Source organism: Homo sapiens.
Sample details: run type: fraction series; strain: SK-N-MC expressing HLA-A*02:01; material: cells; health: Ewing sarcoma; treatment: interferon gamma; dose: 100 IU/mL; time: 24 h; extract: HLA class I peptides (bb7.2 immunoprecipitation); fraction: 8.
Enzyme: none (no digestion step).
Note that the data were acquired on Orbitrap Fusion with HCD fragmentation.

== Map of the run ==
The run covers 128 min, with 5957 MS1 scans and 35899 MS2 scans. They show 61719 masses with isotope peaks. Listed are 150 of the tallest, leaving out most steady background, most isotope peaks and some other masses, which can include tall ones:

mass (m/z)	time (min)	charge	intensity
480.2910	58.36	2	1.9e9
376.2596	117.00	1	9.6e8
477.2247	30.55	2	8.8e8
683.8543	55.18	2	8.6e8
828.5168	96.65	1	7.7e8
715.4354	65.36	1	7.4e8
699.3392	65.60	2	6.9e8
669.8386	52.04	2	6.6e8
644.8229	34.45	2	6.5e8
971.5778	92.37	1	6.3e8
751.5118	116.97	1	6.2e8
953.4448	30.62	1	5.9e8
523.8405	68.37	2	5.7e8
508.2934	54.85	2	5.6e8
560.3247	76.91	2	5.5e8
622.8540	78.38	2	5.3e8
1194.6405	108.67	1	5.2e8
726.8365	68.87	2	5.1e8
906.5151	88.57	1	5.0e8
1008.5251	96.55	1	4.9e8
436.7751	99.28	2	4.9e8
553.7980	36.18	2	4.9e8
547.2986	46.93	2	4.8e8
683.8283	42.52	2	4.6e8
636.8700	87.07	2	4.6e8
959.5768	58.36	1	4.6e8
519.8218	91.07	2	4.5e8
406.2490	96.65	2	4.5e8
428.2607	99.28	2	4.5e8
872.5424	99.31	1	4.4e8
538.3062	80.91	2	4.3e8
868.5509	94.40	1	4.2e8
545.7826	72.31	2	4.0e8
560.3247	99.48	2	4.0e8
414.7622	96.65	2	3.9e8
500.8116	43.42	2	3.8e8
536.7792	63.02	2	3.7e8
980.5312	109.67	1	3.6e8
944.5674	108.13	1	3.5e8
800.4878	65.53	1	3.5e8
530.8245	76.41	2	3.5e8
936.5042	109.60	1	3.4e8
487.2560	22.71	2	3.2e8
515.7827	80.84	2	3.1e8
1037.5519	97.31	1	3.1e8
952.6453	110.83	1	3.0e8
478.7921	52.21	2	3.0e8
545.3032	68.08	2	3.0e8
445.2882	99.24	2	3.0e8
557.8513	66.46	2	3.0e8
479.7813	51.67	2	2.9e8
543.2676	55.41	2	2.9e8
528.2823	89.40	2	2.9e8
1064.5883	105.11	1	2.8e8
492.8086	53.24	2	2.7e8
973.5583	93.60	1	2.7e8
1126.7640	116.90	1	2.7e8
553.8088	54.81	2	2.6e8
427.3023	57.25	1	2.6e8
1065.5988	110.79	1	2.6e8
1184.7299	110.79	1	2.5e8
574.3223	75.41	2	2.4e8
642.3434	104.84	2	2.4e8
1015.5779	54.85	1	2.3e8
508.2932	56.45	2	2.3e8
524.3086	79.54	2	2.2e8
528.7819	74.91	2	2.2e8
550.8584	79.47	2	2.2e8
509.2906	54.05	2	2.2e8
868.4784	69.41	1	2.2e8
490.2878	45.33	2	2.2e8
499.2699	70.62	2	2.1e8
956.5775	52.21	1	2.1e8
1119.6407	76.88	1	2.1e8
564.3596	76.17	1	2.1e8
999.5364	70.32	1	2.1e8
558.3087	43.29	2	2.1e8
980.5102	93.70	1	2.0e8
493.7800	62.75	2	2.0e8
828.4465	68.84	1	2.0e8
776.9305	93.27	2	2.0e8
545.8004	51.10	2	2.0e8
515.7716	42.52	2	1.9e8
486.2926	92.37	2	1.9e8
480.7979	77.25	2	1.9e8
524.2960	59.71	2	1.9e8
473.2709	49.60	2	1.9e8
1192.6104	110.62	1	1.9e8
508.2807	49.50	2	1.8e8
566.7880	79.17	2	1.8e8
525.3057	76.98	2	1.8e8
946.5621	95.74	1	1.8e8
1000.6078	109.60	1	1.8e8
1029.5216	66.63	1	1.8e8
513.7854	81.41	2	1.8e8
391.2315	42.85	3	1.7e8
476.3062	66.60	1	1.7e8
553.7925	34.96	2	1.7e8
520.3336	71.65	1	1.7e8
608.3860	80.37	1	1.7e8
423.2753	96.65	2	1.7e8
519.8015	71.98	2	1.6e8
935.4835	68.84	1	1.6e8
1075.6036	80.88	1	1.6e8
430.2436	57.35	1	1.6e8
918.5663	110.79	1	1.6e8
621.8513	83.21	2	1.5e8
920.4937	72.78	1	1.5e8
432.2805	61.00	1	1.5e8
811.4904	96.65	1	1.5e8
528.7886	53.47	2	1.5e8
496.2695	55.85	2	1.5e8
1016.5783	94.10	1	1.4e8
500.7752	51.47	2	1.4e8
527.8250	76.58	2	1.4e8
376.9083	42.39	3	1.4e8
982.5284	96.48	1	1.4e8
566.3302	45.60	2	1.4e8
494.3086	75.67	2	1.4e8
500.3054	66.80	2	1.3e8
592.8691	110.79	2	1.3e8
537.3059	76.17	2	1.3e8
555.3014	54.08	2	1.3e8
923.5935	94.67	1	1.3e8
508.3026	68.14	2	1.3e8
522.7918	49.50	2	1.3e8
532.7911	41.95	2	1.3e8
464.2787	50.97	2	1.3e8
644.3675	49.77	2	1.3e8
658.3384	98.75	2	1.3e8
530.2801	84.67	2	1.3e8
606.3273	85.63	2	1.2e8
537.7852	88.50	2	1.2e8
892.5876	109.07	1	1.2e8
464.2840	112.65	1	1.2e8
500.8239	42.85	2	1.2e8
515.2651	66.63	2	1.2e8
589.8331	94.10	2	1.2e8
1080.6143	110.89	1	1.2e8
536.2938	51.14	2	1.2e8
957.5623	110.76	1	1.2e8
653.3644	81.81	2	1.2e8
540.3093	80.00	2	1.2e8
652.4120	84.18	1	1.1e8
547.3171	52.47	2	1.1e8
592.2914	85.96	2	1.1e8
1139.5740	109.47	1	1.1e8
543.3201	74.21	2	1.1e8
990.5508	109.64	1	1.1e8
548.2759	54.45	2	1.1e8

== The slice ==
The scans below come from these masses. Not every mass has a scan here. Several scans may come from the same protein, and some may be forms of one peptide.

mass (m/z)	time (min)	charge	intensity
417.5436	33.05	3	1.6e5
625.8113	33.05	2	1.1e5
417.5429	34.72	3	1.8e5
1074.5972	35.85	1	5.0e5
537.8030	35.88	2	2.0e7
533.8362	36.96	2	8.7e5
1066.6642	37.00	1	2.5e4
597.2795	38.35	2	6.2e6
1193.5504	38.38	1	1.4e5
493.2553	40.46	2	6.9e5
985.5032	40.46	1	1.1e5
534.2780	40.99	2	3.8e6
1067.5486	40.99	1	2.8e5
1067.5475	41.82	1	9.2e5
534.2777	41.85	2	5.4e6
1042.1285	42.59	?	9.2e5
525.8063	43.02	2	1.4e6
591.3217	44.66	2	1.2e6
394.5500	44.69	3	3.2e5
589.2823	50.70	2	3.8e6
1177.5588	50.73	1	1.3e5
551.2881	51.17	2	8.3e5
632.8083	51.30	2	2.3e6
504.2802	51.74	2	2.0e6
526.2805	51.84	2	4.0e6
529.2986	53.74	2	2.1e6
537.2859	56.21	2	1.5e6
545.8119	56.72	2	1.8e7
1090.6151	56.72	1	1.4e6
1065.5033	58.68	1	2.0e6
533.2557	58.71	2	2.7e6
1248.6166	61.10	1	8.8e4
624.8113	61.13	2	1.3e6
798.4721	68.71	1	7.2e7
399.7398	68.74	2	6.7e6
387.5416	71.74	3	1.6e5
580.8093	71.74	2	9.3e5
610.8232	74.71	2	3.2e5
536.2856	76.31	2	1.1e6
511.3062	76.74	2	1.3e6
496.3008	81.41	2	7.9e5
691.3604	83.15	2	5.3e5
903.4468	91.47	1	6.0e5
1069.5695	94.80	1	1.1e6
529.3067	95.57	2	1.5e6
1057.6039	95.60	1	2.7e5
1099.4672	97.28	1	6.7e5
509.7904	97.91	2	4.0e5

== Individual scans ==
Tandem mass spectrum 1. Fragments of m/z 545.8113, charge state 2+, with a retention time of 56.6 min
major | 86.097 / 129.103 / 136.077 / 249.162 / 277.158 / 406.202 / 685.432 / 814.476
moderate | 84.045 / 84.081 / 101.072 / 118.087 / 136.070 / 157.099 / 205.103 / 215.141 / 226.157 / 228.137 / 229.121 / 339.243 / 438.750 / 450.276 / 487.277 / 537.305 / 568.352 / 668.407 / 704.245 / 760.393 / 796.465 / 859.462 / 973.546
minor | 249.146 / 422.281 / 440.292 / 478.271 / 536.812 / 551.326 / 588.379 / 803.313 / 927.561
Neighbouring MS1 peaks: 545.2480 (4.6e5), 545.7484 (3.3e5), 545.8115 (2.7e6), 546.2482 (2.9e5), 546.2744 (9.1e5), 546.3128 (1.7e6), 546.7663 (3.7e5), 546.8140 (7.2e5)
Call: YLEPKLTQV
Chance of being right: 99%
Protein: Proteasome activator complex subunit 4 (PSME4, Q14997)
Ion assignments:
ion	m/z
immonium E-H2O	84.045
immonium K-NH3	84.081
immonium L/I	86.097
immonium Q	101.072
y1	118.087
immonium Y	136.077
internal LT	215.141
internal PK	226.157
y2-H2O	228.137
y2-NH3	229.121
a2	249.162
b2	277.158
internal PKL	339.243
b3	406.202
internal PKLT	440.292
b8-H2O 2+	478.271
b8 2+	487.277
parent-H2O 2+	536.812
parent-NH3 2+	537.305
internal PKLTQ	568.352
y5	588.379
y6-NH3	668.407
y6	685.432
y7-H2O	796.465
y7	814.476
y8	927.561
b8	973.546

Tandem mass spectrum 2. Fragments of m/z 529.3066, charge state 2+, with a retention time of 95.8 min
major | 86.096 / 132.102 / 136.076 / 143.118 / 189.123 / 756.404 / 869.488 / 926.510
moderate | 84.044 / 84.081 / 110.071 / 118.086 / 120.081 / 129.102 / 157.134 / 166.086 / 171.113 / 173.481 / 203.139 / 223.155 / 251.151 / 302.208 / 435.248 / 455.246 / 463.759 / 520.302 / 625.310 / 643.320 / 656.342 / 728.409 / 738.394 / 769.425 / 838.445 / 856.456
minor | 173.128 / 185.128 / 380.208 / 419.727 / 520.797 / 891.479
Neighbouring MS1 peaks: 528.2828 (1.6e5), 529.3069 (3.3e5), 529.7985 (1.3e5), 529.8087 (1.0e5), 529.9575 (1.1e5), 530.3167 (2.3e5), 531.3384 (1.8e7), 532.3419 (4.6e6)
Call: HLFGSTLLGI
Chance of being right: 99%
Protein: TBC1 domain family member 23 (TBC1D23, Q9NUY8)
Ion assignments:
ion	m/z
immonium L/I	86.096
immonium H	110.071
immonium F	120.081
y1	132.102
y2-H2O	171.113
y2	189.123
a2	223.155
b2	251.151
y3	302.208
b3-H2O	380.208
b8 2+	435.248
b9 2+	463.759
parent-H2O 2+	520.302
parent-NH3 2+	520.797
b6-H2O	625.310
b6	643.320
a7	728.409
b7-H2O	738.394
b7	756.404
b8	869.488
b9	926.510

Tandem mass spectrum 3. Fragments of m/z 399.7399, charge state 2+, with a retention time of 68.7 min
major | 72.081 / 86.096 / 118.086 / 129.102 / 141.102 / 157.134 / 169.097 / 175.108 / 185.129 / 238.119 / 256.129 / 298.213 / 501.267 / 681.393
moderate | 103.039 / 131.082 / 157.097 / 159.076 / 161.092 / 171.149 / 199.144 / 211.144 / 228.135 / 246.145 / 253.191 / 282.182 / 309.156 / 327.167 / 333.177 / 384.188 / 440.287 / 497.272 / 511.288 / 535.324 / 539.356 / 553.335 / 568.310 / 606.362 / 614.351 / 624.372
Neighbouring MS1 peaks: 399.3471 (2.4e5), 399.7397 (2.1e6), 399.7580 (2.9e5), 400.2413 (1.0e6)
Call: ALLPASAGV
Chance of being right: 99%
Protein: Large ribosomal subunit protein uL16m (MRPL16, Q9NX20)
Ion assignments:
ion	m/z
immonium V	72.081
immonium L/I	86.096
y1	118.086
internal AS-CO	131.082
internal PA-CO	141.102
y2-H2O	157.097
a2	157.134
internal AS	159.076
internal PA	169.097
y2	175.108
b2	185.129
internal LP	211.144
y3-H2O	228.135
internal PAS-H2O	238.119
y3	246.145
internal PAS	256.129
internal LPA	282.182
b3	298.213
internal PASA	327.167
y4	333.177
internal PASAG	384.188
y6	501.267
b6-H2O	535.324
b6	553.335
b7-H2O	606.362
y7	614.351
b7	624.372
b8	681.393

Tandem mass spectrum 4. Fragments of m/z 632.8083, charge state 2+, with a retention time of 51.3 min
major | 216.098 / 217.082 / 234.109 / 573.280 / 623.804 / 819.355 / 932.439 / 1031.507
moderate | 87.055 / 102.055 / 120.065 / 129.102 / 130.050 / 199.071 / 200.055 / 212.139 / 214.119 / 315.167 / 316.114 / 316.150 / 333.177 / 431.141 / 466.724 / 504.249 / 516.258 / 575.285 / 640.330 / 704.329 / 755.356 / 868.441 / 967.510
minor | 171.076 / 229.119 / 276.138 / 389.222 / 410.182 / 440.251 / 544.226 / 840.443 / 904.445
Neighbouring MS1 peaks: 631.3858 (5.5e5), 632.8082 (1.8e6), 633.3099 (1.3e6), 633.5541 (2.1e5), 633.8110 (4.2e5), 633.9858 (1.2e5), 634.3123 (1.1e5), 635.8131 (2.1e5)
Call: KM[+15.9949]LDAEDIVNT
Chance of being right: 99%
Protein: Alpha-actinin-4 (ACTN4, O43707) (or a close relative)
Ion assignments:
ion	m/z
immonium N	87.055
y1-H2O	102.055
y1	120.065
b2-CH4SO	212.139
internal VN	214.119
y2-H2O	216.098
y2-NH3	217.082
internal LD	229.119
y2	234.109
b2	276.138
y3-H2O	315.167
internal DAE	316.114
y3-NH3	316.150
y3	333.177
b3	389.222
b7 2+	410.182
internal DAED	431.141
b4-CH4SO	440.251
b8 2+	466.724
b4	504.249
b9 2+	516.258
b10 2+	573.280
b5	575.285
parent-H2O 2+	623.804
b6-CH4SO	640.330
b6	704.329
b7-CH4SO	755.356
b7	819.355
b8-CH4SO	868.441
a8	904.445
b8	932.439
b9-CH4SO	967.510
b9	1031.507

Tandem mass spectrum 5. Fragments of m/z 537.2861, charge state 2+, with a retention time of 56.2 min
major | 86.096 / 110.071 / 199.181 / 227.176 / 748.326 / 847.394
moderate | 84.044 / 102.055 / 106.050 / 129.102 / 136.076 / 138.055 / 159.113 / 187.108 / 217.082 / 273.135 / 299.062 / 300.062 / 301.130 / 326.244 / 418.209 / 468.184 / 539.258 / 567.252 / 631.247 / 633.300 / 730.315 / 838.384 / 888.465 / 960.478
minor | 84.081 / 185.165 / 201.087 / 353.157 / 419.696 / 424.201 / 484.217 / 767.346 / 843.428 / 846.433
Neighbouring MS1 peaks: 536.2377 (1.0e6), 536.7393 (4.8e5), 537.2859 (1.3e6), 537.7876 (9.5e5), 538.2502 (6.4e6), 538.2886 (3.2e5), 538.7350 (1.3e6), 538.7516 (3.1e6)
Call: LLVDSQHYV
Chance of being right: 99%
Protein: Type 2 DNA topoisomerase 6 subunit B-like (TOP6BL, Q8N6T0)
Ion assignments:
ion	m/z
immonium Q-NH3	84.044
immonium L/I	86.096
immonium H	110.071
immonium Y	136.076
a2	199.181
b2	227.176
internal HY-CO	273.135
internal HY	301.130
b3	326.244
internal SQH	353.157
y3	418.209
y7 2+	424.201
internal DSQH	468.184
y5	633.300
y6-H2O	730.315
y6	748.326
y7	847.394
y8	960.478

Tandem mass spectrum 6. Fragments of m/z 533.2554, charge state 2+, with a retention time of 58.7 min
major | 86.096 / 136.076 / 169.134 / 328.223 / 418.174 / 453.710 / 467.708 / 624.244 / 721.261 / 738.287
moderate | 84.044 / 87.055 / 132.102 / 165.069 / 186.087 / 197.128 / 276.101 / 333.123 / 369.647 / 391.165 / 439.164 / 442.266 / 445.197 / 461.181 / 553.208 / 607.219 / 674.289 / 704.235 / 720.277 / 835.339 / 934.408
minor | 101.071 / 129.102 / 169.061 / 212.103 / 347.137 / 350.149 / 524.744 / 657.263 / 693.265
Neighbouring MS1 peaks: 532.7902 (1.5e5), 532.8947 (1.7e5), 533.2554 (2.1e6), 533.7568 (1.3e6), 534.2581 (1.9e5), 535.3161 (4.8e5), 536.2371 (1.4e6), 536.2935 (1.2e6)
Call: GQM[+15.9949]QYNPVL
Chance of being right: 99%
Protein: Aryl hydrocarbon receptor (AHR, P35869)
Ion assignments:
ion	m/z
immonium Q-NH3	84.044
immonium L/I	86.096
immonium N	87.055
immonium Q	101.071
y1	132.102
immonium Y	136.076
b2-NH3	169.061
internal PV-CO	169.134
b2	186.087
internal PV	197.128
internal NP	212.103
internal QM[+15.9949]	276.101
y3	328.223
b3	333.123
internal M[+15.9949]QY	439.164
y4	442.266
b4	461.181
parent-NH3 2+	524.744
internal M[+15.9949]QYN	553.208
b5-NH3	607.219
b5	624.244
b6-CH4SO	674.289
b6-H2O	720.277
b6-NH3	721.261
b6	738.287
b7	835.339
b8	934.408

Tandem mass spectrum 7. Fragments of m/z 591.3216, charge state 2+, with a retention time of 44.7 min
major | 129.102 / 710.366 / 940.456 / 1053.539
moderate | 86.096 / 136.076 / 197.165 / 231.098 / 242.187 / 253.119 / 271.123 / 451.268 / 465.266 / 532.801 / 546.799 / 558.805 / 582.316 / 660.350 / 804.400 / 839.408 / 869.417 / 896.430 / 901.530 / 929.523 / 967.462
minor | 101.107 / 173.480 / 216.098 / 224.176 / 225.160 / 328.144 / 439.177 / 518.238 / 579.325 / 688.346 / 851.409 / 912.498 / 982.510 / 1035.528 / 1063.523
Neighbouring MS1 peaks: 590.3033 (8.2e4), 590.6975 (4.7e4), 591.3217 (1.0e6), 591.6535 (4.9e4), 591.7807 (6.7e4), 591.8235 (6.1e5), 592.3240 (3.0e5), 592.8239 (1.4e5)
Call: KLTEMRGIYA
Chance of being right: 99%
Protein: Breast carcinoma-amplified sequence 4 (BCAS4, Q8TDM0)
Ion assignments:
ion	m/z
immonium L/I	86.096
a1	101.107
immonium Y	136.076
b2-H2O	224.176
b2-NH3	225.160
internal TE	231.098
b2	242.187
y2	253.119
b8 2+	465.266
internal TEMR	518.238
b9 2+	546.799
y5	579.325
parent-H2O 2+	582.316
y6	710.366
y7	839.408
a8	901.530
b8-NH3	912.498
b8	929.523
y8	940.456
y9-H2O	1035.528
y9	1053.539

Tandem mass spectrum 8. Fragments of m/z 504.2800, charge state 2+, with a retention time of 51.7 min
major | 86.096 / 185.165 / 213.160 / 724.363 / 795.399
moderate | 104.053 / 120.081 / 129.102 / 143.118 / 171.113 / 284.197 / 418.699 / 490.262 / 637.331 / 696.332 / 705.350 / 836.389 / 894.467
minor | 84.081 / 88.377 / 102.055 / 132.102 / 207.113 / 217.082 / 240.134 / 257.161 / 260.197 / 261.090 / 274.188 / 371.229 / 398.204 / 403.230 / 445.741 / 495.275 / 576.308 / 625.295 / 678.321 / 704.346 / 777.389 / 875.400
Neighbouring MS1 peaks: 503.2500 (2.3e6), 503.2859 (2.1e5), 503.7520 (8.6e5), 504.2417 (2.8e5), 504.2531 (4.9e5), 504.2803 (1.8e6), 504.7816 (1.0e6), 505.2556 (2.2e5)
Call: LVASFSERV
Chance of being right: 99%
Protein: SAP30-binding protein (SAP30BP, Q9UHR5)
Ion assignments:
ion	m/z
immonium L/I	86.096
immonium E	102.055
immonium F	120.081
internal VA-CO	143.118
internal VA	171.113
a2	185.165
b2	213.160
internal SE	217.082
y2-NH3	257.161
y2	274.188
b3	284.197
b4	371.229
y7 2+	398.204
y3	403.230
b8 2+	445.741
y4	490.262
parent-H2O 2+	495.275
y5	637.331
y6	724.363
y7-H2O	777.389
y7	795.399
y8	894.467

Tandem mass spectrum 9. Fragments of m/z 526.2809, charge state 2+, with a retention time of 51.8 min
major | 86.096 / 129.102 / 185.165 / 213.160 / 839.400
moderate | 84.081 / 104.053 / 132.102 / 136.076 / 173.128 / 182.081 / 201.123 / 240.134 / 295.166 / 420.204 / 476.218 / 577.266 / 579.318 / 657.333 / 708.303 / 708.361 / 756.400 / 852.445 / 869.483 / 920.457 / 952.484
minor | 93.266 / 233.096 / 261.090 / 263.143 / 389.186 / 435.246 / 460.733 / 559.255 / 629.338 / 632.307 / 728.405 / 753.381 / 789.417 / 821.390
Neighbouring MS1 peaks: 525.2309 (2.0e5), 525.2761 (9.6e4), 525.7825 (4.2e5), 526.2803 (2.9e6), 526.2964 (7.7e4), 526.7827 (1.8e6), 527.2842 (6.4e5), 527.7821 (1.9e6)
Call: VIMEKSTML
Chance of being right: 99%
Protein: PC4 and SFRS1-interacting protein (PSIP1, O75475)
Ion assignments:
ion	m/z
immonium K-NH3	84.081
immonium L/I	86.096
immonium M	104.053
y1	132.102
a2	185.165
b2	213.160
internal TM	233.096
internal ME	261.090
y2	263.143
internal MEK	389.186
y7 2+	420.204
b8 2+	460.733
internal MEKS	476.218
y5	579.318
y6	708.361
b7	789.417
y7-H2O	821.390
y7	839.400
b8	920.457
y8	952.484

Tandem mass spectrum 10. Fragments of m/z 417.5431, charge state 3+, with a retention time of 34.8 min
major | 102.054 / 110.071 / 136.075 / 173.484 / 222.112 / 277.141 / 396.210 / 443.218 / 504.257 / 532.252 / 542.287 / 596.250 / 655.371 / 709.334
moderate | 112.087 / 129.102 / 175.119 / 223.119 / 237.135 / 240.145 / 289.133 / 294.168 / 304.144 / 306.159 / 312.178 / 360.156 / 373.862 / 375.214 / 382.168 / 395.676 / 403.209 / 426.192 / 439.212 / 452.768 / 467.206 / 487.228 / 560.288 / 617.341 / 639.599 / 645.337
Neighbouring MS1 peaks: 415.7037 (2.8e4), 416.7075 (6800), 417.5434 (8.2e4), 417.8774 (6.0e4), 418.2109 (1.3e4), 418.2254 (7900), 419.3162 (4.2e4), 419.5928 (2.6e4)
Call: RM[+15.9949]YELVHRM
Chance of being right: 99%
Protein: mRNA export factor GLE1 (GLE1, Q53GS7)
Ion assignments:
ion	m/z
immonium E	102.054
immonium H	110.071
immonium R-NH3	112.087
immonium Y	136.075
y3 2+	222.112
internal VH	237.135
b2-CH4SO	240.145
y2-NH3	289.133
internal HR	294.168
b2	304.144
y2	306.159
parent-CH4SO 3+	396.210
b3-CH4SO	403.209
y3-NH3	426.192
a3	439.212
y3	443.218
b3	467.206
b4-CH4SO	532.252
y4	542.287
b4	596.250
b5-CH4SO	645.337
y5	655.371
b5	709.334

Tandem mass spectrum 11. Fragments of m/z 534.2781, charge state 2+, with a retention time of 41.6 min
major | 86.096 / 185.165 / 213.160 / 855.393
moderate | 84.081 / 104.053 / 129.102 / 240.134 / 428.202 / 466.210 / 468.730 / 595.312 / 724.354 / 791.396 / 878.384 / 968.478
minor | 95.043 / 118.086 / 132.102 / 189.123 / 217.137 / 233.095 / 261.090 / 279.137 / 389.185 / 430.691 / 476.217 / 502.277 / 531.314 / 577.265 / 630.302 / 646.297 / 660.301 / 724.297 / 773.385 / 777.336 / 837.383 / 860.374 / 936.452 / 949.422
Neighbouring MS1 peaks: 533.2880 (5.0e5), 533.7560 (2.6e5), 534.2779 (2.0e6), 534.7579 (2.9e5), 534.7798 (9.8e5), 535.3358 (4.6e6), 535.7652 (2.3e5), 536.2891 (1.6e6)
Against scan 9, the neutral mass is about 15.99 Da heavier. Shared peaks include that scan's b2 and y1. Shifted by that mass, divided by the ion's charge: scan 9's b8 to 936.452, b8 2+ to 468.730, y2 to 279.137, y5 to 595.312, y6 to 724.354.
Call: VIMEKSTM[+15.9949]L
Chance of being right: 99%
Protein: PC4 and SFRS1-interacting protein (PSIP1, O75475)
Ion assignments:
ion	m/z
immonium K-NH3	84.081
immonium L/I	86.096
immonium M	104.053
y1	132.102
a2	185.165
b2	213.160
internal ME-CO	233.095
internal ME	261.090
y2	279.137
internal MEK	389.185
y7 2+	428.202
b8 2+	468.730
internal MEKS	476.217
parent-CH4SO 2+	502.277
y5-CH4SO	531.314
y5	595.312
y6	724.354
y7-CH4SO	791.396
y7-H2O	837.383
y7	855.393
b8	936.452
y8	968.478

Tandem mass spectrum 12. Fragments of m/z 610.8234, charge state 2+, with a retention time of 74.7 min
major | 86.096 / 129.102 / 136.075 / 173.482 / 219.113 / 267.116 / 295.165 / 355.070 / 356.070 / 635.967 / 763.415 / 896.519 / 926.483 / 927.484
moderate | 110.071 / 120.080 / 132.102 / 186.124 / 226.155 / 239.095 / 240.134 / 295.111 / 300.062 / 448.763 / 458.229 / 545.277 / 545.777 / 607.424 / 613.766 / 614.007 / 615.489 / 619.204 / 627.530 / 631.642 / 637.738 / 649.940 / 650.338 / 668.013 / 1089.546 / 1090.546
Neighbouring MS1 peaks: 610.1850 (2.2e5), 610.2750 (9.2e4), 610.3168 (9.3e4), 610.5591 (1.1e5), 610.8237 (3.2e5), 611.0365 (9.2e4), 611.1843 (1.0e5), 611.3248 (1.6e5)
Call: YMQKVIYYL
Chance of being right: 99%
Protein: Phosphatidylinositol N-acetylglucosaminyltransferase subunit H (PIGH, Q14442)
Ion assignments:
ion	m/z
immonium L/I	86.096
y1	132.102
immonium Y	136.075
a2	267.116
b2	295.111
y2	295.165
y3	458.229
b8 2+	545.277
b8 2+ isotope	545.777
b5	650.338
b6	763.415
b7	926.483
b7 isotope	927.484
b8	1089.546
b8 isotope	1090.546

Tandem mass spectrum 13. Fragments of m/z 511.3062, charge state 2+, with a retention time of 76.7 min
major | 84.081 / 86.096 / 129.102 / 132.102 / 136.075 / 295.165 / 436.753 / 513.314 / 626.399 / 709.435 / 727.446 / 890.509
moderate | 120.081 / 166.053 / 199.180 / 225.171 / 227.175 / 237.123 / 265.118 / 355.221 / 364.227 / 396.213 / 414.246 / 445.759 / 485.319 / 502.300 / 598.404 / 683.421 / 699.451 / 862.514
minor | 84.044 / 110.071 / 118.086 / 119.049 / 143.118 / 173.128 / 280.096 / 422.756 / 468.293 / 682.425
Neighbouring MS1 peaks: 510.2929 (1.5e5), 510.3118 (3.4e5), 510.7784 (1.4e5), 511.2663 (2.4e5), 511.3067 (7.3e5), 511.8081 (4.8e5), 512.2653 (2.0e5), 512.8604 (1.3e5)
Call: RIGSVLTYI
Chance of being right: 90%
Protein: Proteasome activator complex subunit 4 (PSME4, Q14997)
Ion assignments:
ion	m/z
immonium L/I	86.096
y1	132.102
immonium Y	136.075
internal TY-CO	237.123
internal TY	265.118
y2	295.165
b7-H2O 2+	355.221
b7 2+	364.227
y3	396.213
b4	414.246
b8-H2O 2+	436.753
b8 2+	445.759
a5	485.319
parent-H2O 2+	502.300
b5	513.314
a6	598.404
b6	626.399
a7	699.451
b7-H2O	709.435
b7	727.446
a8	862.514
b8	890.509

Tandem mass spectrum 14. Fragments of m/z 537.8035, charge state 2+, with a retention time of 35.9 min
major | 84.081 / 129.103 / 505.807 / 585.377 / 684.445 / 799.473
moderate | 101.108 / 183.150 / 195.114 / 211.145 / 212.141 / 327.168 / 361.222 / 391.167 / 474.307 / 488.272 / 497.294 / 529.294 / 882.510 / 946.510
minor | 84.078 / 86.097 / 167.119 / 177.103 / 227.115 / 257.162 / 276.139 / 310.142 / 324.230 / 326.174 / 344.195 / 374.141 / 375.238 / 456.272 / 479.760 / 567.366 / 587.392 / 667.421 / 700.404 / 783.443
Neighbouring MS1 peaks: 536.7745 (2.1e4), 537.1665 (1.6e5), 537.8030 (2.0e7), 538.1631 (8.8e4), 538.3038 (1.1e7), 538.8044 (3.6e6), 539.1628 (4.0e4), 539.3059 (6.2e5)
Call: KM[+15.9949]DPIISRV
Chance of being right: 99%
Protein: Protein BTG2 (BTG2, P78543)
Ion assignments:
ion	m/z
immonium K-NH3	84.081
immonium L/I	86.097
a1	101.108
internal PI-CO	183.150
internal PI	211.145
b2-CH4SO	212.141
y2-NH3	257.162
b2	276.139
internal PII	324.230
internal DPI	326.174
b3-CH4SO	327.168
y3-NH3	344.195
y3	361.222
b3-NH3	374.141
b3	391.167
y4	474.307
parent-CH4SO 2+	505.807
parent-NH3 2+	529.294
internal PIISR	567.366
y5	587.392
y6-NH3	667.421
y6	684.445
y7	799.473
y8-CH4SO	882.510
y8	946.510

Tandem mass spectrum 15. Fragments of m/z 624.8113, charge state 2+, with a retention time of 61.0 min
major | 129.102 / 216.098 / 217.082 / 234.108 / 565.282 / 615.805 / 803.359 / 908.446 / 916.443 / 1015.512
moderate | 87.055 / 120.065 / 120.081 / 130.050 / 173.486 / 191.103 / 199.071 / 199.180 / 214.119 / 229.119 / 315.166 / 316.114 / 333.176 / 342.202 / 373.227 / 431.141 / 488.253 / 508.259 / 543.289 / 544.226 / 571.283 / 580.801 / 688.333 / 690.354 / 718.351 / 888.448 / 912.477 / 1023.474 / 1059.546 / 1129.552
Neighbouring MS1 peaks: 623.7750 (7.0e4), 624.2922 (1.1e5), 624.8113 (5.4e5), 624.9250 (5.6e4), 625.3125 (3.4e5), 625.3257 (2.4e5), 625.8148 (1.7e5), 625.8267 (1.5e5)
Compared with scan 4, this peptide measures about 15.99 Da lighter. Shared peaks include that scan's y1, y2 and y3. Shifted by that mass: that scan's b3 to 373.227, b4 to 488.253, b6 to 688.333, b7 to 803.359, b8 to 916.443.
Call: KMLDAEDIVNT
Chance of being right: 99%
Protein: Alpha-actinin-4 (ACTN4, O43707) (or a close relative)
Ion assignments:
ion	m/z
immonium N	87.055
y1	120.065
internal VN	214.119
y2-H2O	216.098
y2-NH3	217.082
internal LD	229.119
y2	234.108
y3-H2O	315.166
internal DAE	316.114
y3	333.176
b3	373.227
internal DAED	431.141
b4	488.253
b9 2+	508.259
b10 2+	565.282
parent-H2O 2+	615.805
b6	688.333
b7	803.359
a8	888.448
b8	916.443
b9	1015.512
b10	1129.552

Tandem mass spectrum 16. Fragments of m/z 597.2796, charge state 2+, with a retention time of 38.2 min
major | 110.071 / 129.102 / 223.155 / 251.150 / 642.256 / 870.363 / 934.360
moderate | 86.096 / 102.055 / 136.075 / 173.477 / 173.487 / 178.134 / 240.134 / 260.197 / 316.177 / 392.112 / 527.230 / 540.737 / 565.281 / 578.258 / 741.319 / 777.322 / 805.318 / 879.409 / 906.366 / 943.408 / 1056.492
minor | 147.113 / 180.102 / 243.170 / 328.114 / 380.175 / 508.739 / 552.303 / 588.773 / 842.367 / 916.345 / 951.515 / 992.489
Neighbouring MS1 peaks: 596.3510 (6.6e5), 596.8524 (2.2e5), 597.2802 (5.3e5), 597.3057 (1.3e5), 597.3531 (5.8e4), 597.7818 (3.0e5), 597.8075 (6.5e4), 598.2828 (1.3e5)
Call: HLM[+15.9949]EDYEKL
Chance of being right: 99%
Protein: Alpha-actinin-4 (ACTN4, O43707)
Ion assignments:
ion	m/z
immonium L/I	86.096
immonium E	102.055
immonium H	110.071
immonium Y	136.075
a2	223.155
y2-NH3	243.170
b2	251.150
y2	260.197
b3-H2O	380.175
internal M[+15.9949]ED	392.112
b4	527.230
y4	552.303
parent-CH4SO 2+	565.281
b5-CH4SO	578.258
b5	642.256
b6-CH4SO	741.319
a6	777.322
b6	805.318
b7-CH4SO	870.363
y7-CH4SO	879.409
a7	906.366
b7-H2O	916.345
b7	934.360
y7	943.408
y8-CH4SO	992.489
y8	1056.492

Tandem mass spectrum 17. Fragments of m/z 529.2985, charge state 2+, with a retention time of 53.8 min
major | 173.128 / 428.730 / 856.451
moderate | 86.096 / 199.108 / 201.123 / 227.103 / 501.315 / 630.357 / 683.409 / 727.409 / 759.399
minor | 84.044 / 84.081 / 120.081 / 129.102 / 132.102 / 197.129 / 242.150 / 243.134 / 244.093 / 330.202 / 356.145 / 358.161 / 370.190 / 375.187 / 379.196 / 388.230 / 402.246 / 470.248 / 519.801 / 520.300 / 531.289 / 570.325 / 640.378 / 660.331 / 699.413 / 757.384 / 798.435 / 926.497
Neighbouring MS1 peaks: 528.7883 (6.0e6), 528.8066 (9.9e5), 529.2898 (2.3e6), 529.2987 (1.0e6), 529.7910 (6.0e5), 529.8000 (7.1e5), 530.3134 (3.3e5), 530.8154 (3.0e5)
Call: KQLEAIDQL
Chance of being right: 98%
Protein: Alpha-actinin-4 (ACTN4, O43707)
Ion assignments:
ion	m/z
immonium E-H2O	84.044
immonium K-NH3	84.081
immonium L/I	86.096
y1	132.102
y2-H2O	242.150
y2-NH3	243.134
y3-NH3	358.161
y3	375.187
b5	570.325
b6	683.409
b7	798.435
b8	926.497
Likely also present: SLPEELNRV (2+, m/z 528.79): b2 201.123, y3 388.230, y4 501.315, y5 630.357, y6 759.399, y7 856.451

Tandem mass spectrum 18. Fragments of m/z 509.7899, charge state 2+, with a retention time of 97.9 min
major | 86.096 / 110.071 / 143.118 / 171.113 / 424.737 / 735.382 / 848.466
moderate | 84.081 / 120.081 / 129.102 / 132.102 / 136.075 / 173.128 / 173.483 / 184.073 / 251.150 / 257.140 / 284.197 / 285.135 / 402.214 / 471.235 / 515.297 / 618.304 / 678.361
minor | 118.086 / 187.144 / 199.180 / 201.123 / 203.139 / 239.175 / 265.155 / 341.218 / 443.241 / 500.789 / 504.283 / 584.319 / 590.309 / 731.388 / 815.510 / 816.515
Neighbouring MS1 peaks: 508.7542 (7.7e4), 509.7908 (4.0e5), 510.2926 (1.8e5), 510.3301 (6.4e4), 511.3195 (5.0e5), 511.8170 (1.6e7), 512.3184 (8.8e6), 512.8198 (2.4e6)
Call: GLLGYLHFV
Chance of being right: 99%
Protein: Phosphatidylinositol N-acetylglucosaminyltransferase subunit H (PIGH, Q14442)
Ion assignments:
ion	m/z
immonium L/I	86.096
immonium H	110.071
y1	118.086
immonium F	120.081
immonium Y	136.075
a2	143.118
b2	171.113
internal LH	251.150
internal HF-CO	257.140
y2	265.155
b3	284.197
internal HF	285.135
b4	341.218
y3	402.214
y7 2+	424.737
internal GYLH	471.235
parent-H2O 2+	500.789
b5	504.283
y4	515.297
y5	678.361
y6	735.382
y7	848.466

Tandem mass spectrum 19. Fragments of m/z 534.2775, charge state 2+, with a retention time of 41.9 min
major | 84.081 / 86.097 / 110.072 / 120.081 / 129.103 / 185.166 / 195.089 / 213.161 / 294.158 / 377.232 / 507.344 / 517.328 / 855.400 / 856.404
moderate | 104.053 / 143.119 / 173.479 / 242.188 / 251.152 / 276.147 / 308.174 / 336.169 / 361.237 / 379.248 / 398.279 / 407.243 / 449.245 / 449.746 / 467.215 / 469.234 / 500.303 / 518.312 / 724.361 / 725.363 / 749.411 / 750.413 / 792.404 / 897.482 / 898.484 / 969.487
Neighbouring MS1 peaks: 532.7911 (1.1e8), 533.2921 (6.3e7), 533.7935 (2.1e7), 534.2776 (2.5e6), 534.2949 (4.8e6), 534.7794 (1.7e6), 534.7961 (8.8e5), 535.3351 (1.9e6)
Same precursor as scan 11 and at about the same time. The peaks in common include scan 11's b2, y6 and y7.
Call: VIMEKSTM[+15.9949]L
Chance of being right: 85%
Protein: PC4 and SFRS1-interacting protein (PSIP1, O75475)
Ion assignments:
ion	m/z
immonium K-NH3	84.081
immonium L/I	86.097
immonium M	104.053
a2	185.166
b2	213.161
b6-NH3 2+	336.169
y4	467.215
y6	724.361
y7	855.400

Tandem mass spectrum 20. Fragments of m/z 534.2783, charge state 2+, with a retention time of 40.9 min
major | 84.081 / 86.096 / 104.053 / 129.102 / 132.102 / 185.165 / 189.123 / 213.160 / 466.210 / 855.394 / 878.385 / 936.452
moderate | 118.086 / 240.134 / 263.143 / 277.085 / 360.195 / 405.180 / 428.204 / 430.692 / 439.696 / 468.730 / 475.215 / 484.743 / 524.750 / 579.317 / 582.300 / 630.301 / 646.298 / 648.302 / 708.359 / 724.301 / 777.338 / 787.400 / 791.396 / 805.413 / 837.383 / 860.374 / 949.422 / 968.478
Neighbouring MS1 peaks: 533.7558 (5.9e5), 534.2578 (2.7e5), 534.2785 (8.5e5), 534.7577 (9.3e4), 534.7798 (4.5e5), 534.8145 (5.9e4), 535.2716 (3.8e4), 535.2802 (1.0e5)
Same precursor as scan 11. A modification may sit on another residue here, which would move the fragments between the two sites. Shared peaks include scan 11's b2, b8, b8 2+, y1, y7, y7 2+ and y8.
Call: VIM[+15.9949]EKSTML
Chance of being right: 99%
Protein: PC4 and SFRS1-interacting protein (PSIP1, O75475)
Ion assignments:
ion	m/z
immonium K-NH3	84.081
immonium L/I	86.096
immonium M	104.053
y1	132.102
a2	185.165
b2	213.160
y2	263.143
internal M[+15.9949]E	277.085
b3	360.195
internal M[+15.9949]EK	405.180
y7 2+	428.204
b8 2+	468.730
y8 2+	484.743
y5	579.317
y6	708.359
b7-H2O	787.400
y7-CH4SO	791.396
b7	805.413
y7-H2O	837.383
y7	855.394
b8	936.452
y8	968.478
Likely also present: RLM[+15.9949]NDMTAV (2+, m/z 533.75): y1 118.086, y2 189.123, b5 646.298, b6 777.338, b7 878.385, b8 949.422

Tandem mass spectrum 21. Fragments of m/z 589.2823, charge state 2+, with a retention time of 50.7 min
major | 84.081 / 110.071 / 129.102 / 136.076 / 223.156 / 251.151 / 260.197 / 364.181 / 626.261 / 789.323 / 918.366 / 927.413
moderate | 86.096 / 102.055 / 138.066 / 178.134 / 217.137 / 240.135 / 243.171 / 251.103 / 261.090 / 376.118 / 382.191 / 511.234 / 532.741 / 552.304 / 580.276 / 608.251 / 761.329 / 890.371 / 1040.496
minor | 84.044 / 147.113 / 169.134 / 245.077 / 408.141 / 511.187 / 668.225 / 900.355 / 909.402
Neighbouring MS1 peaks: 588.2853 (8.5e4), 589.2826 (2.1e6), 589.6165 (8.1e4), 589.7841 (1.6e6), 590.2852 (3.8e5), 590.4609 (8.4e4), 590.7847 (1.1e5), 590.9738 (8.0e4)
Against scan 16, this peptide measures about 15.99 Da lighter. The peaks in common include scan 16's b2, y2 and y4. Moved by the same mass: that scan's b4 to 511.234, b5 to 626.261, b6 to 789.323, b7 to 918.366, y7 to 927.413.
Call: HLMEDYEKL
Chance of being right: 99%
Protein: Alpha-actinin-4 (ACTN4, O43707)
Ion assignments:
ion	m/z
immonium E-H2O	84.044
immonium K-NH3	84.081
immonium L/I	86.096
immonium E	102.055
immonium H	110.071
immonium Y	136.076
a2	223.156
y2-NH3	243.171
internal ED	245.077
b2	251.151
y2	260.197
internal ME	261.090
b3-H2O	364.181
internal MED	376.118
b3	382.191
internal EDY	408.141
b4	511.234
y4	552.304
parent-H2O 2+	580.276
b5-H2O	608.251
b5	626.261
a6	761.329
b6	789.323
a7	890.371
b7-H2O	900.355
y7-H2O	909.402
b7	918.366
y7	927.413
y8	1040.496

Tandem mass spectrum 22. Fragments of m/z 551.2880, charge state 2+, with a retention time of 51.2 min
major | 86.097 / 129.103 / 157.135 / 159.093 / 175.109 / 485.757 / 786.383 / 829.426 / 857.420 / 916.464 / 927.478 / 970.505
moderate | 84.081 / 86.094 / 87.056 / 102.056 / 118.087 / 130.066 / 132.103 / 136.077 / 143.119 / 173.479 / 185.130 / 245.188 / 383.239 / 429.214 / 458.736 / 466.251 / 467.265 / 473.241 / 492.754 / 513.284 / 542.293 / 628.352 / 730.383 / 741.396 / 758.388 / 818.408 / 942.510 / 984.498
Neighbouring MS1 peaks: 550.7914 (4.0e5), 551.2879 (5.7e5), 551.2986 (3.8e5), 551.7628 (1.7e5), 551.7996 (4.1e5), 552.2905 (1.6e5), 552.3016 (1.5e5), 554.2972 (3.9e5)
Call: KLAQENGWGV
Chance of being right: 90%
Protein: Gamma-enolase (ENO2, P09104)
Ion assignments:
ion	m/z
immonium K-NH3	84.081
immonium L/I	86.097
immonium N	87.056
immonium E	102.056
y1	118.087
immonium W	159.093
y2	175.109
b9 2+	492.754
parent-H2O 2+	542.293
b7	741.396
b8	927.478
b9	984.498
Likely also present: ALWKEPGSNV (2+, m/z 550.79): b2 185.130, y5 473.241, b5 628.352, y7 730.383, y8 916.464

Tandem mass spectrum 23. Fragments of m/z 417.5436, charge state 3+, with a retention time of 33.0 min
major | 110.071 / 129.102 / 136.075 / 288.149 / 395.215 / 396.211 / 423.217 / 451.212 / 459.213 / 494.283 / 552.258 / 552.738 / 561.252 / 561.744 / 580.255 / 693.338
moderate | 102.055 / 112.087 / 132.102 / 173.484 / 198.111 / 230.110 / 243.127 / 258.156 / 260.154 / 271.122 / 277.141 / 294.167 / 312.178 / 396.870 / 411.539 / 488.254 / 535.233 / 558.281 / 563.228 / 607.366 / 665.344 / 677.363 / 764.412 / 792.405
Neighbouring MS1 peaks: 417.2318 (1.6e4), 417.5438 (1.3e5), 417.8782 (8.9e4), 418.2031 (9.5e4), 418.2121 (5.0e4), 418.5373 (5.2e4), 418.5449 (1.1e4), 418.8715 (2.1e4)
Call: RMYELVHRM[+15.9949]
Chance of being right: 99%
Protein: mRNA export factor GLE1 (GLE1, Q53GS7)
Ion assignments:
ion	m/z
immonium E	102.055
immonium H	110.071
immonium R-NH3	112.087
immonium Y	136.075
y3-CH4SO 2+	198.111
y3 2+	230.110
y2-CH4SO	258.156
a2	260.154
b2-NH3	271.122
b2	288.149
internal HR	294.167
y3-CH4SO	395.215
parent-CH4SO 3+	396.211
parent-H2O 3+	411.539
a3	423.217
b3	451.212
y3	459.213
y4-CH4SO	494.283
a4	552.258
y4	558.281
b4-NH3	563.228
b4	580.255
y5-CH4SO	607.366
a5	665.344
b5	693.338
a6	764.412
b6	792.405

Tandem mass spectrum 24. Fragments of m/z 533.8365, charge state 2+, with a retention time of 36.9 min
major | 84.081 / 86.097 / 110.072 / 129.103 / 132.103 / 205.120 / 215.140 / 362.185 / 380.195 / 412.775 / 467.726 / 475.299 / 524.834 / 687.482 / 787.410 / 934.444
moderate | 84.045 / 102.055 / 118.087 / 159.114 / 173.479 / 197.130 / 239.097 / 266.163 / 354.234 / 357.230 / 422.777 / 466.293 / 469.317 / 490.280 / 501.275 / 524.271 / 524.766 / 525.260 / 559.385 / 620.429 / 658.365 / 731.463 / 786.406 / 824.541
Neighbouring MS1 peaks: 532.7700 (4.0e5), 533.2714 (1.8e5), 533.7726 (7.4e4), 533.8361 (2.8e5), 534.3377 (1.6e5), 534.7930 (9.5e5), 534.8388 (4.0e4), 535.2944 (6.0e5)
Call: ELHKKLLSV
Chance of being right: 99%
Protein: Enhancer of mRNA-decapping protein 3 (EDC3, Q96F86)
Ion assignments:
ion	m/z
immonium E-H2O	84.045
immonium K-NH3	84.081
immonium L/I	86.097
a1	102.055
immonium H	110.072
y1	118.087
y2	205.120
a2	215.140
internal HK	266.163
b3-H2O	362.185
b3	380.195
y7 2+	412.775
b7-H2O 2+	422.777
b8-H2O 2+	466.293
y8 2+	469.317
b8 2+	475.299
b4-H2O	490.280
parent-H2O 2+	524.834
y5	559.385
y6	687.482
b6-H2O	731.463
y7	824.541

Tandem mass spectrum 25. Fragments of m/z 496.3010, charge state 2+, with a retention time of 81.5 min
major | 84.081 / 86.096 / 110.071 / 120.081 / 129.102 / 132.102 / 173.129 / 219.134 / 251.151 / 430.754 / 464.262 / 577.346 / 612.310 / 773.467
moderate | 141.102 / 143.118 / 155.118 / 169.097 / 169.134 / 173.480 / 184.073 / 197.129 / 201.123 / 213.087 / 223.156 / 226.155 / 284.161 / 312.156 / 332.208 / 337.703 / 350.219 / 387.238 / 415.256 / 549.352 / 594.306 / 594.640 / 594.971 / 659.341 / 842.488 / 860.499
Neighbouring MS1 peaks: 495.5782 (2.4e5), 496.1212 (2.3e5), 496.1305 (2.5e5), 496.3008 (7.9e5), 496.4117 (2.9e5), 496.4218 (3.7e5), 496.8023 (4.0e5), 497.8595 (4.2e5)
Call: HLVNLPVSL
Chance of being right: 99%
Protein: Transmembrane protein 94 (TMEM94, Q12767)
Ion assignments:
ion	m/z
immonium L/I	86.096
immonium H	110.071
y1	132.102
internal PV-CO	169.134
internal PV	197.129
y2-H2O	201.123
y2	219.134
a2	223.156
b2	251.151
internal PVS	284.161
b3-H2O	332.208
b6 2+	337.703
b3	350.219
b7 2+	387.238
y4	415.256
b8 2+	430.754
b4	464.262
a5	549.352
b5	577.346
b7	773.467
b8-H2O	842.488
b8	860.499

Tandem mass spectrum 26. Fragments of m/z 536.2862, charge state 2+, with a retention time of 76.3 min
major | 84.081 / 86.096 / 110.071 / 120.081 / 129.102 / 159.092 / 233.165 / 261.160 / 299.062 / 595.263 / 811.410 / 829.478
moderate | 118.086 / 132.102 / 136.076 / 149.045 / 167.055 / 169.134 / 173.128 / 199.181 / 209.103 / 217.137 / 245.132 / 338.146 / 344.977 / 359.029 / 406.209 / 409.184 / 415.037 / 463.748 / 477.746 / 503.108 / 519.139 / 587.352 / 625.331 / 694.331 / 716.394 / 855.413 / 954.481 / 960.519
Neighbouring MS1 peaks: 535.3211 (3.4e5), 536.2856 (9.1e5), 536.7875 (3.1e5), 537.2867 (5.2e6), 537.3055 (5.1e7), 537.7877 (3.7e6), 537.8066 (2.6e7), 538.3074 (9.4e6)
Call: FLWAEHAVV
Chance of being right: 99%
Protein: Protein-lysine N-methyltransferase SMYD4 (SMYD4, Q8IYR2)
Ion assignments:
ion	m/z
immonium L/I	86.096
immonium H	110.071
y1	118.086
immonium F	120.081
immonium W	159.092
internal HA	209.103
a2	233.165
b2	261.160
internal AEH	338.146
y7 2+	406.209
internal AEHA	409.184
b8 2+	477.746
y6	625.331
y7	811.410
b7	855.413
b8	954.481

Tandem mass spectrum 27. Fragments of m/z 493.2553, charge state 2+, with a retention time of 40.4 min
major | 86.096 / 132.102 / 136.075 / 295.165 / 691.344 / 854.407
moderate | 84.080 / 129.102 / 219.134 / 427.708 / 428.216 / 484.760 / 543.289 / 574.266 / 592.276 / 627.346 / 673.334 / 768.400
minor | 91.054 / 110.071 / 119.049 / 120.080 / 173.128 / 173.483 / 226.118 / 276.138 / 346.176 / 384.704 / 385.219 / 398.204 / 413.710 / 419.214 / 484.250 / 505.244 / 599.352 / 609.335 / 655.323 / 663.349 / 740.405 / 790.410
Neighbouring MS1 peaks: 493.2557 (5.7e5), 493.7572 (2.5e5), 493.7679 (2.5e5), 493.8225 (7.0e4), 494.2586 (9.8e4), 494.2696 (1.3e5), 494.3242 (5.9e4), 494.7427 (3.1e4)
Call: KM[+15.9949]AGTSVYL
Chance of being right: 99%
Protein: L-serine dehydratase/L-threonine deaminase (SDS, P20132)
Ion assignments:
ion	m/z
immonium K-NH3	84.080
immonium L/I	86.096
y1	132.102
immonium Y	136.075
b2	276.138
y2	295.165
b7 2+	346.176
b8 2+	427.708
parent-H2O 2+	484.250
b5	505.244
b6-H2O	574.266
b6	592.276
b7-CH4SO	627.346
a7	663.349
b7-H2O	673.334
b7	691.344
b8-CH4SO	790.410
b8	854.407

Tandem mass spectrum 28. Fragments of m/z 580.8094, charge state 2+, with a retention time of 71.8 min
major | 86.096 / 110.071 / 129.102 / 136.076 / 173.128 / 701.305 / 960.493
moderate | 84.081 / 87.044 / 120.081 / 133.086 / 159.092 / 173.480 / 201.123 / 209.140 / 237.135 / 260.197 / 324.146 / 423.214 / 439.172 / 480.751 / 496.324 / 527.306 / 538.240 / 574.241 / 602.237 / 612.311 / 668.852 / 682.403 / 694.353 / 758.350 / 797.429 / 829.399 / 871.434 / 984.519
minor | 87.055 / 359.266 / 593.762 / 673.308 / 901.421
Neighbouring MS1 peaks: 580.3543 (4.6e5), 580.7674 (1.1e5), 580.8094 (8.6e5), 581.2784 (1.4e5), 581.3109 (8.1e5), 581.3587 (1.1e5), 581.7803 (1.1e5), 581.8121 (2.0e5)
Call: SLYDWHVKL
Chance of being right: 99%
Protein: Ubiquitin-conjugating enzyme E2 Q2 (UBE2Q2, Q8WVN8)
Ion assignments:
ion	m/z
immonium K-NH3	84.081
immonium L/I	86.096
immonium H	110.071
immonium Y	136.076
immonium W	159.092
a2	173.128
b2	201.123
internal HV-CO	209.140
internal HV	237.135
y2	260.197
internal WH	324.146
y3	359.266
internal WHV	423.214
internal DWH	439.172
y7 2+	480.751
y4	496.324
internal DWHV	538.240
internal YDWH	602.237
y5	682.403
y6	797.429
b7	901.421
y7	960.493

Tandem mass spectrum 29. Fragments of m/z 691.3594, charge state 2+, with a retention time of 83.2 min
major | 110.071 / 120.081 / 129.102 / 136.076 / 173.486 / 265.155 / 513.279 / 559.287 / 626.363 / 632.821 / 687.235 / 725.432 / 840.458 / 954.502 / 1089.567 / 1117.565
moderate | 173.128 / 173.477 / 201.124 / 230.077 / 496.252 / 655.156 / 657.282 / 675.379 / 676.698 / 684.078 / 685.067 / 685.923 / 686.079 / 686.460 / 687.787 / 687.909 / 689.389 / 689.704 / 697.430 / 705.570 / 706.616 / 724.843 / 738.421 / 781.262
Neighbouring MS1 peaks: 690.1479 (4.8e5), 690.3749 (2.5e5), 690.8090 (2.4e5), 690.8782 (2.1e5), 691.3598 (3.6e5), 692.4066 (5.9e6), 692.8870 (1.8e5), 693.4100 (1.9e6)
Call: RQIDLVDNYFV
Chance of being right: 99%
Protein: E3 ubiquitin-protein ligase TRIM33 (TRIM33, Q9UPN9)
Ion assignments:
ion	m/z
immonium F	120.081
immonium Y	136.076
internal DN	230.077
y2	265.155
b4-NH3	496.252
b4	513.279
b9 2+	559.287
b5	626.363
b10 2+	632.821
b6	725.432
b7	840.458
b8	954.502
a9	1089.567
b9	1117.565

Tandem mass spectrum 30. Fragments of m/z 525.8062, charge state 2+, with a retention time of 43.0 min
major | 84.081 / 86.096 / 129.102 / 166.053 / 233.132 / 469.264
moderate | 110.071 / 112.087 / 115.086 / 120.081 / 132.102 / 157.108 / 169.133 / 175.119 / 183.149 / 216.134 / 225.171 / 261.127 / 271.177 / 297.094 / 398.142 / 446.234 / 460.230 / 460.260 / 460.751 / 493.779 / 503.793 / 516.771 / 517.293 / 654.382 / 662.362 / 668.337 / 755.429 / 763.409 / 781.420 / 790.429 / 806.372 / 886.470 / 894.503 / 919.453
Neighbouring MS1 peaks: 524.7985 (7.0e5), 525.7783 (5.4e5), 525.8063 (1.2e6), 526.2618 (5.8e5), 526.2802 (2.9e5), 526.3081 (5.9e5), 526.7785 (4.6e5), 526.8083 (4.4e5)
Call: not identified

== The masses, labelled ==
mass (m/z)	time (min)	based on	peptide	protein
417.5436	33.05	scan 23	RMYELVHRM[+15.9949]	GLE1
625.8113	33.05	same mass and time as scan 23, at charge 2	RMYELVHRM[+15.9949]	GLE1
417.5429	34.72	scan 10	RM[+15.9949]YELVHRM	GLE1
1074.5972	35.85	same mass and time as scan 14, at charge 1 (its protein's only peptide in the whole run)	KM[+15.9949]DPIISRV	BTG2 (rests on one peptide)
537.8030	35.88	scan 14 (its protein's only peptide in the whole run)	KM[+15.9949]DPIISRV	BTG2 (rests on one peptide)
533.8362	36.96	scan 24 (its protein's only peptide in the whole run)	ELHKKLLSV	EDC3 (rests on one peptide)
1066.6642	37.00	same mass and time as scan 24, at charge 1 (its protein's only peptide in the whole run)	ELHKKLLSV	EDC3 (rests on one peptide)
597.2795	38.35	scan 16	HLM[+15.9949]EDYEKL	ACTN4
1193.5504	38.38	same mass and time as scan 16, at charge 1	HLM[+15.9949]EDYEKL	ACTN4
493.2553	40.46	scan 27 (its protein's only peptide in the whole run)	KM[+15.9949]AGTSVYL	SDS (rests on one peptide)
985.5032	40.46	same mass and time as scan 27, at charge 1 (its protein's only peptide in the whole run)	KM[+15.9949]AGTSVYL	SDS (rests on one peptide)
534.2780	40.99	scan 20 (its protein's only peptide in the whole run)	VIM[+15.9949]EKSTML	PSIP1 (rests on one peptide)
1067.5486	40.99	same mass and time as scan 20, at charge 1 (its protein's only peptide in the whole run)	VIM[+15.9949]EKSTML	PSIP1 (rests on one peptide)
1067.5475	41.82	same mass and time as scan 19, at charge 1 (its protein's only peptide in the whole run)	VIMEKSTM[+15.9949]L	PSIP1 (rests on one peptide)
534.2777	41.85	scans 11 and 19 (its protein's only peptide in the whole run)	VIMEKSTM[+15.9949]L	PSIP1 (rests on one peptide)
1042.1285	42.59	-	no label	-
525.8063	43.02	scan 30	no label	-
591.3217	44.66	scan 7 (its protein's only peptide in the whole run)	KLTEMRGIYA	BCAS4 (rests on one peptide)
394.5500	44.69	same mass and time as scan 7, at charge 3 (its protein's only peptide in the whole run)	KLTEMRGIYA	BCAS4 (rests on one peptide)
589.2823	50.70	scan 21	HLMEDYEKL	ACTN4
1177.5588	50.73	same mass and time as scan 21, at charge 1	HLMEDYEKL	ACTN4
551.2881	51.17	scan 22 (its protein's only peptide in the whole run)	KLAQENGWGV	ENO2 (rests on one peptide)
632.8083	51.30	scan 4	KM[+15.9949]LDAEDIVNT	ACTN4 (or a close relative)
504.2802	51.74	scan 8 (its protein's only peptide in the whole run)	LVASFSERV	SAP30BP (rests on one peptide)
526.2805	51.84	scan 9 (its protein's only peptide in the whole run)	VIMEKSTML	PSIP1 (rests on one peptide)
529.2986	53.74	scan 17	KQLEAIDQL	ACTN4
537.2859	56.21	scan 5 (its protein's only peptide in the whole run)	LLVDSQHYV	TOP6BL (rests on one peptide)
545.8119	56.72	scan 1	YLEPKLTQV	PSME4
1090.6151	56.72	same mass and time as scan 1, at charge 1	YLEPKLTQV	PSME4
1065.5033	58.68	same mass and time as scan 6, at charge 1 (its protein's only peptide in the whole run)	GQM[+15.9949]QYNPVL	AHR (rests on one peptide)
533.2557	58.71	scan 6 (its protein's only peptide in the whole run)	GQM[+15.9949]QYNPVL	AHR (rests on one peptide)
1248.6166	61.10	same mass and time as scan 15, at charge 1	KMLDAEDIVNT	ACTN4 (or a close relative)
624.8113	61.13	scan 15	KMLDAEDIVNT	ACTN4 (or a close relative)
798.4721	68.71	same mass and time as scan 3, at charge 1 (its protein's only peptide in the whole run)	ALLPASAGV	MRPL16 (rests on one peptide)
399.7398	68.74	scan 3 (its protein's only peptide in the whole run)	ALLPASAGV	MRPL16 (rests on one peptide)
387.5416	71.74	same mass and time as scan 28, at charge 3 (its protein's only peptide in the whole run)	SLYDWHVKL	UBE2Q2 (rests on one peptide)
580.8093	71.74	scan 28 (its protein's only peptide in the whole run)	SLYDWHVKL	UBE2Q2 (rests on one peptide)
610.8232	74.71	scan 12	YMQKVIYYL	PIGH
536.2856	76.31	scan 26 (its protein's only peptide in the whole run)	FLWAEHAVV	SMYD4 (rests on one peptide)
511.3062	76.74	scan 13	RIGSVLTYI	PSME4
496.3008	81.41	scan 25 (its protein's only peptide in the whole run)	HLVNLPVSL	TMEM94 (rests on one peptide)
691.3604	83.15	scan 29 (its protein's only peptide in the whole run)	RQIDLVDNYFV	TRIM33 (rests on one peptide)
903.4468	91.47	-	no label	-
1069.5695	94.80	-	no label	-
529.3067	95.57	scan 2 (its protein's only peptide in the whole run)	HLFGSTLLGI	TBC1D23 (rests on one peptide)
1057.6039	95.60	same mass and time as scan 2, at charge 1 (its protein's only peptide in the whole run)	HLFGSTLLGI	TBC1D23 (rests on one peptide)
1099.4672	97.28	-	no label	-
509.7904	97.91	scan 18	GLLGYLHFV	PIGH

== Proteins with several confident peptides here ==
- Scans 1 and 13: 2 peptides of Proteasome activator complex subunit 4 (PSME4, Q14997). These scans cover residues 1489-1497 and 1504-1512 of its 1843 residues.
- Scans 4, 15, 16, 17 and 21: 3 peptides of Alpha-actinin-4 (ACTN4, O43707). These scans cover residues 239-249, 293-301 and 521-529 of its 911 residues. 1 of the peptides could also come from a close relative.
- Scans 12 and 18: 2 peptides of Phosphatidylinositol N-acetylglucosaminyltransferase subunit H (PIGH, Q14442). These scans cover residues 75-83 and 129-137 of its 188 residues.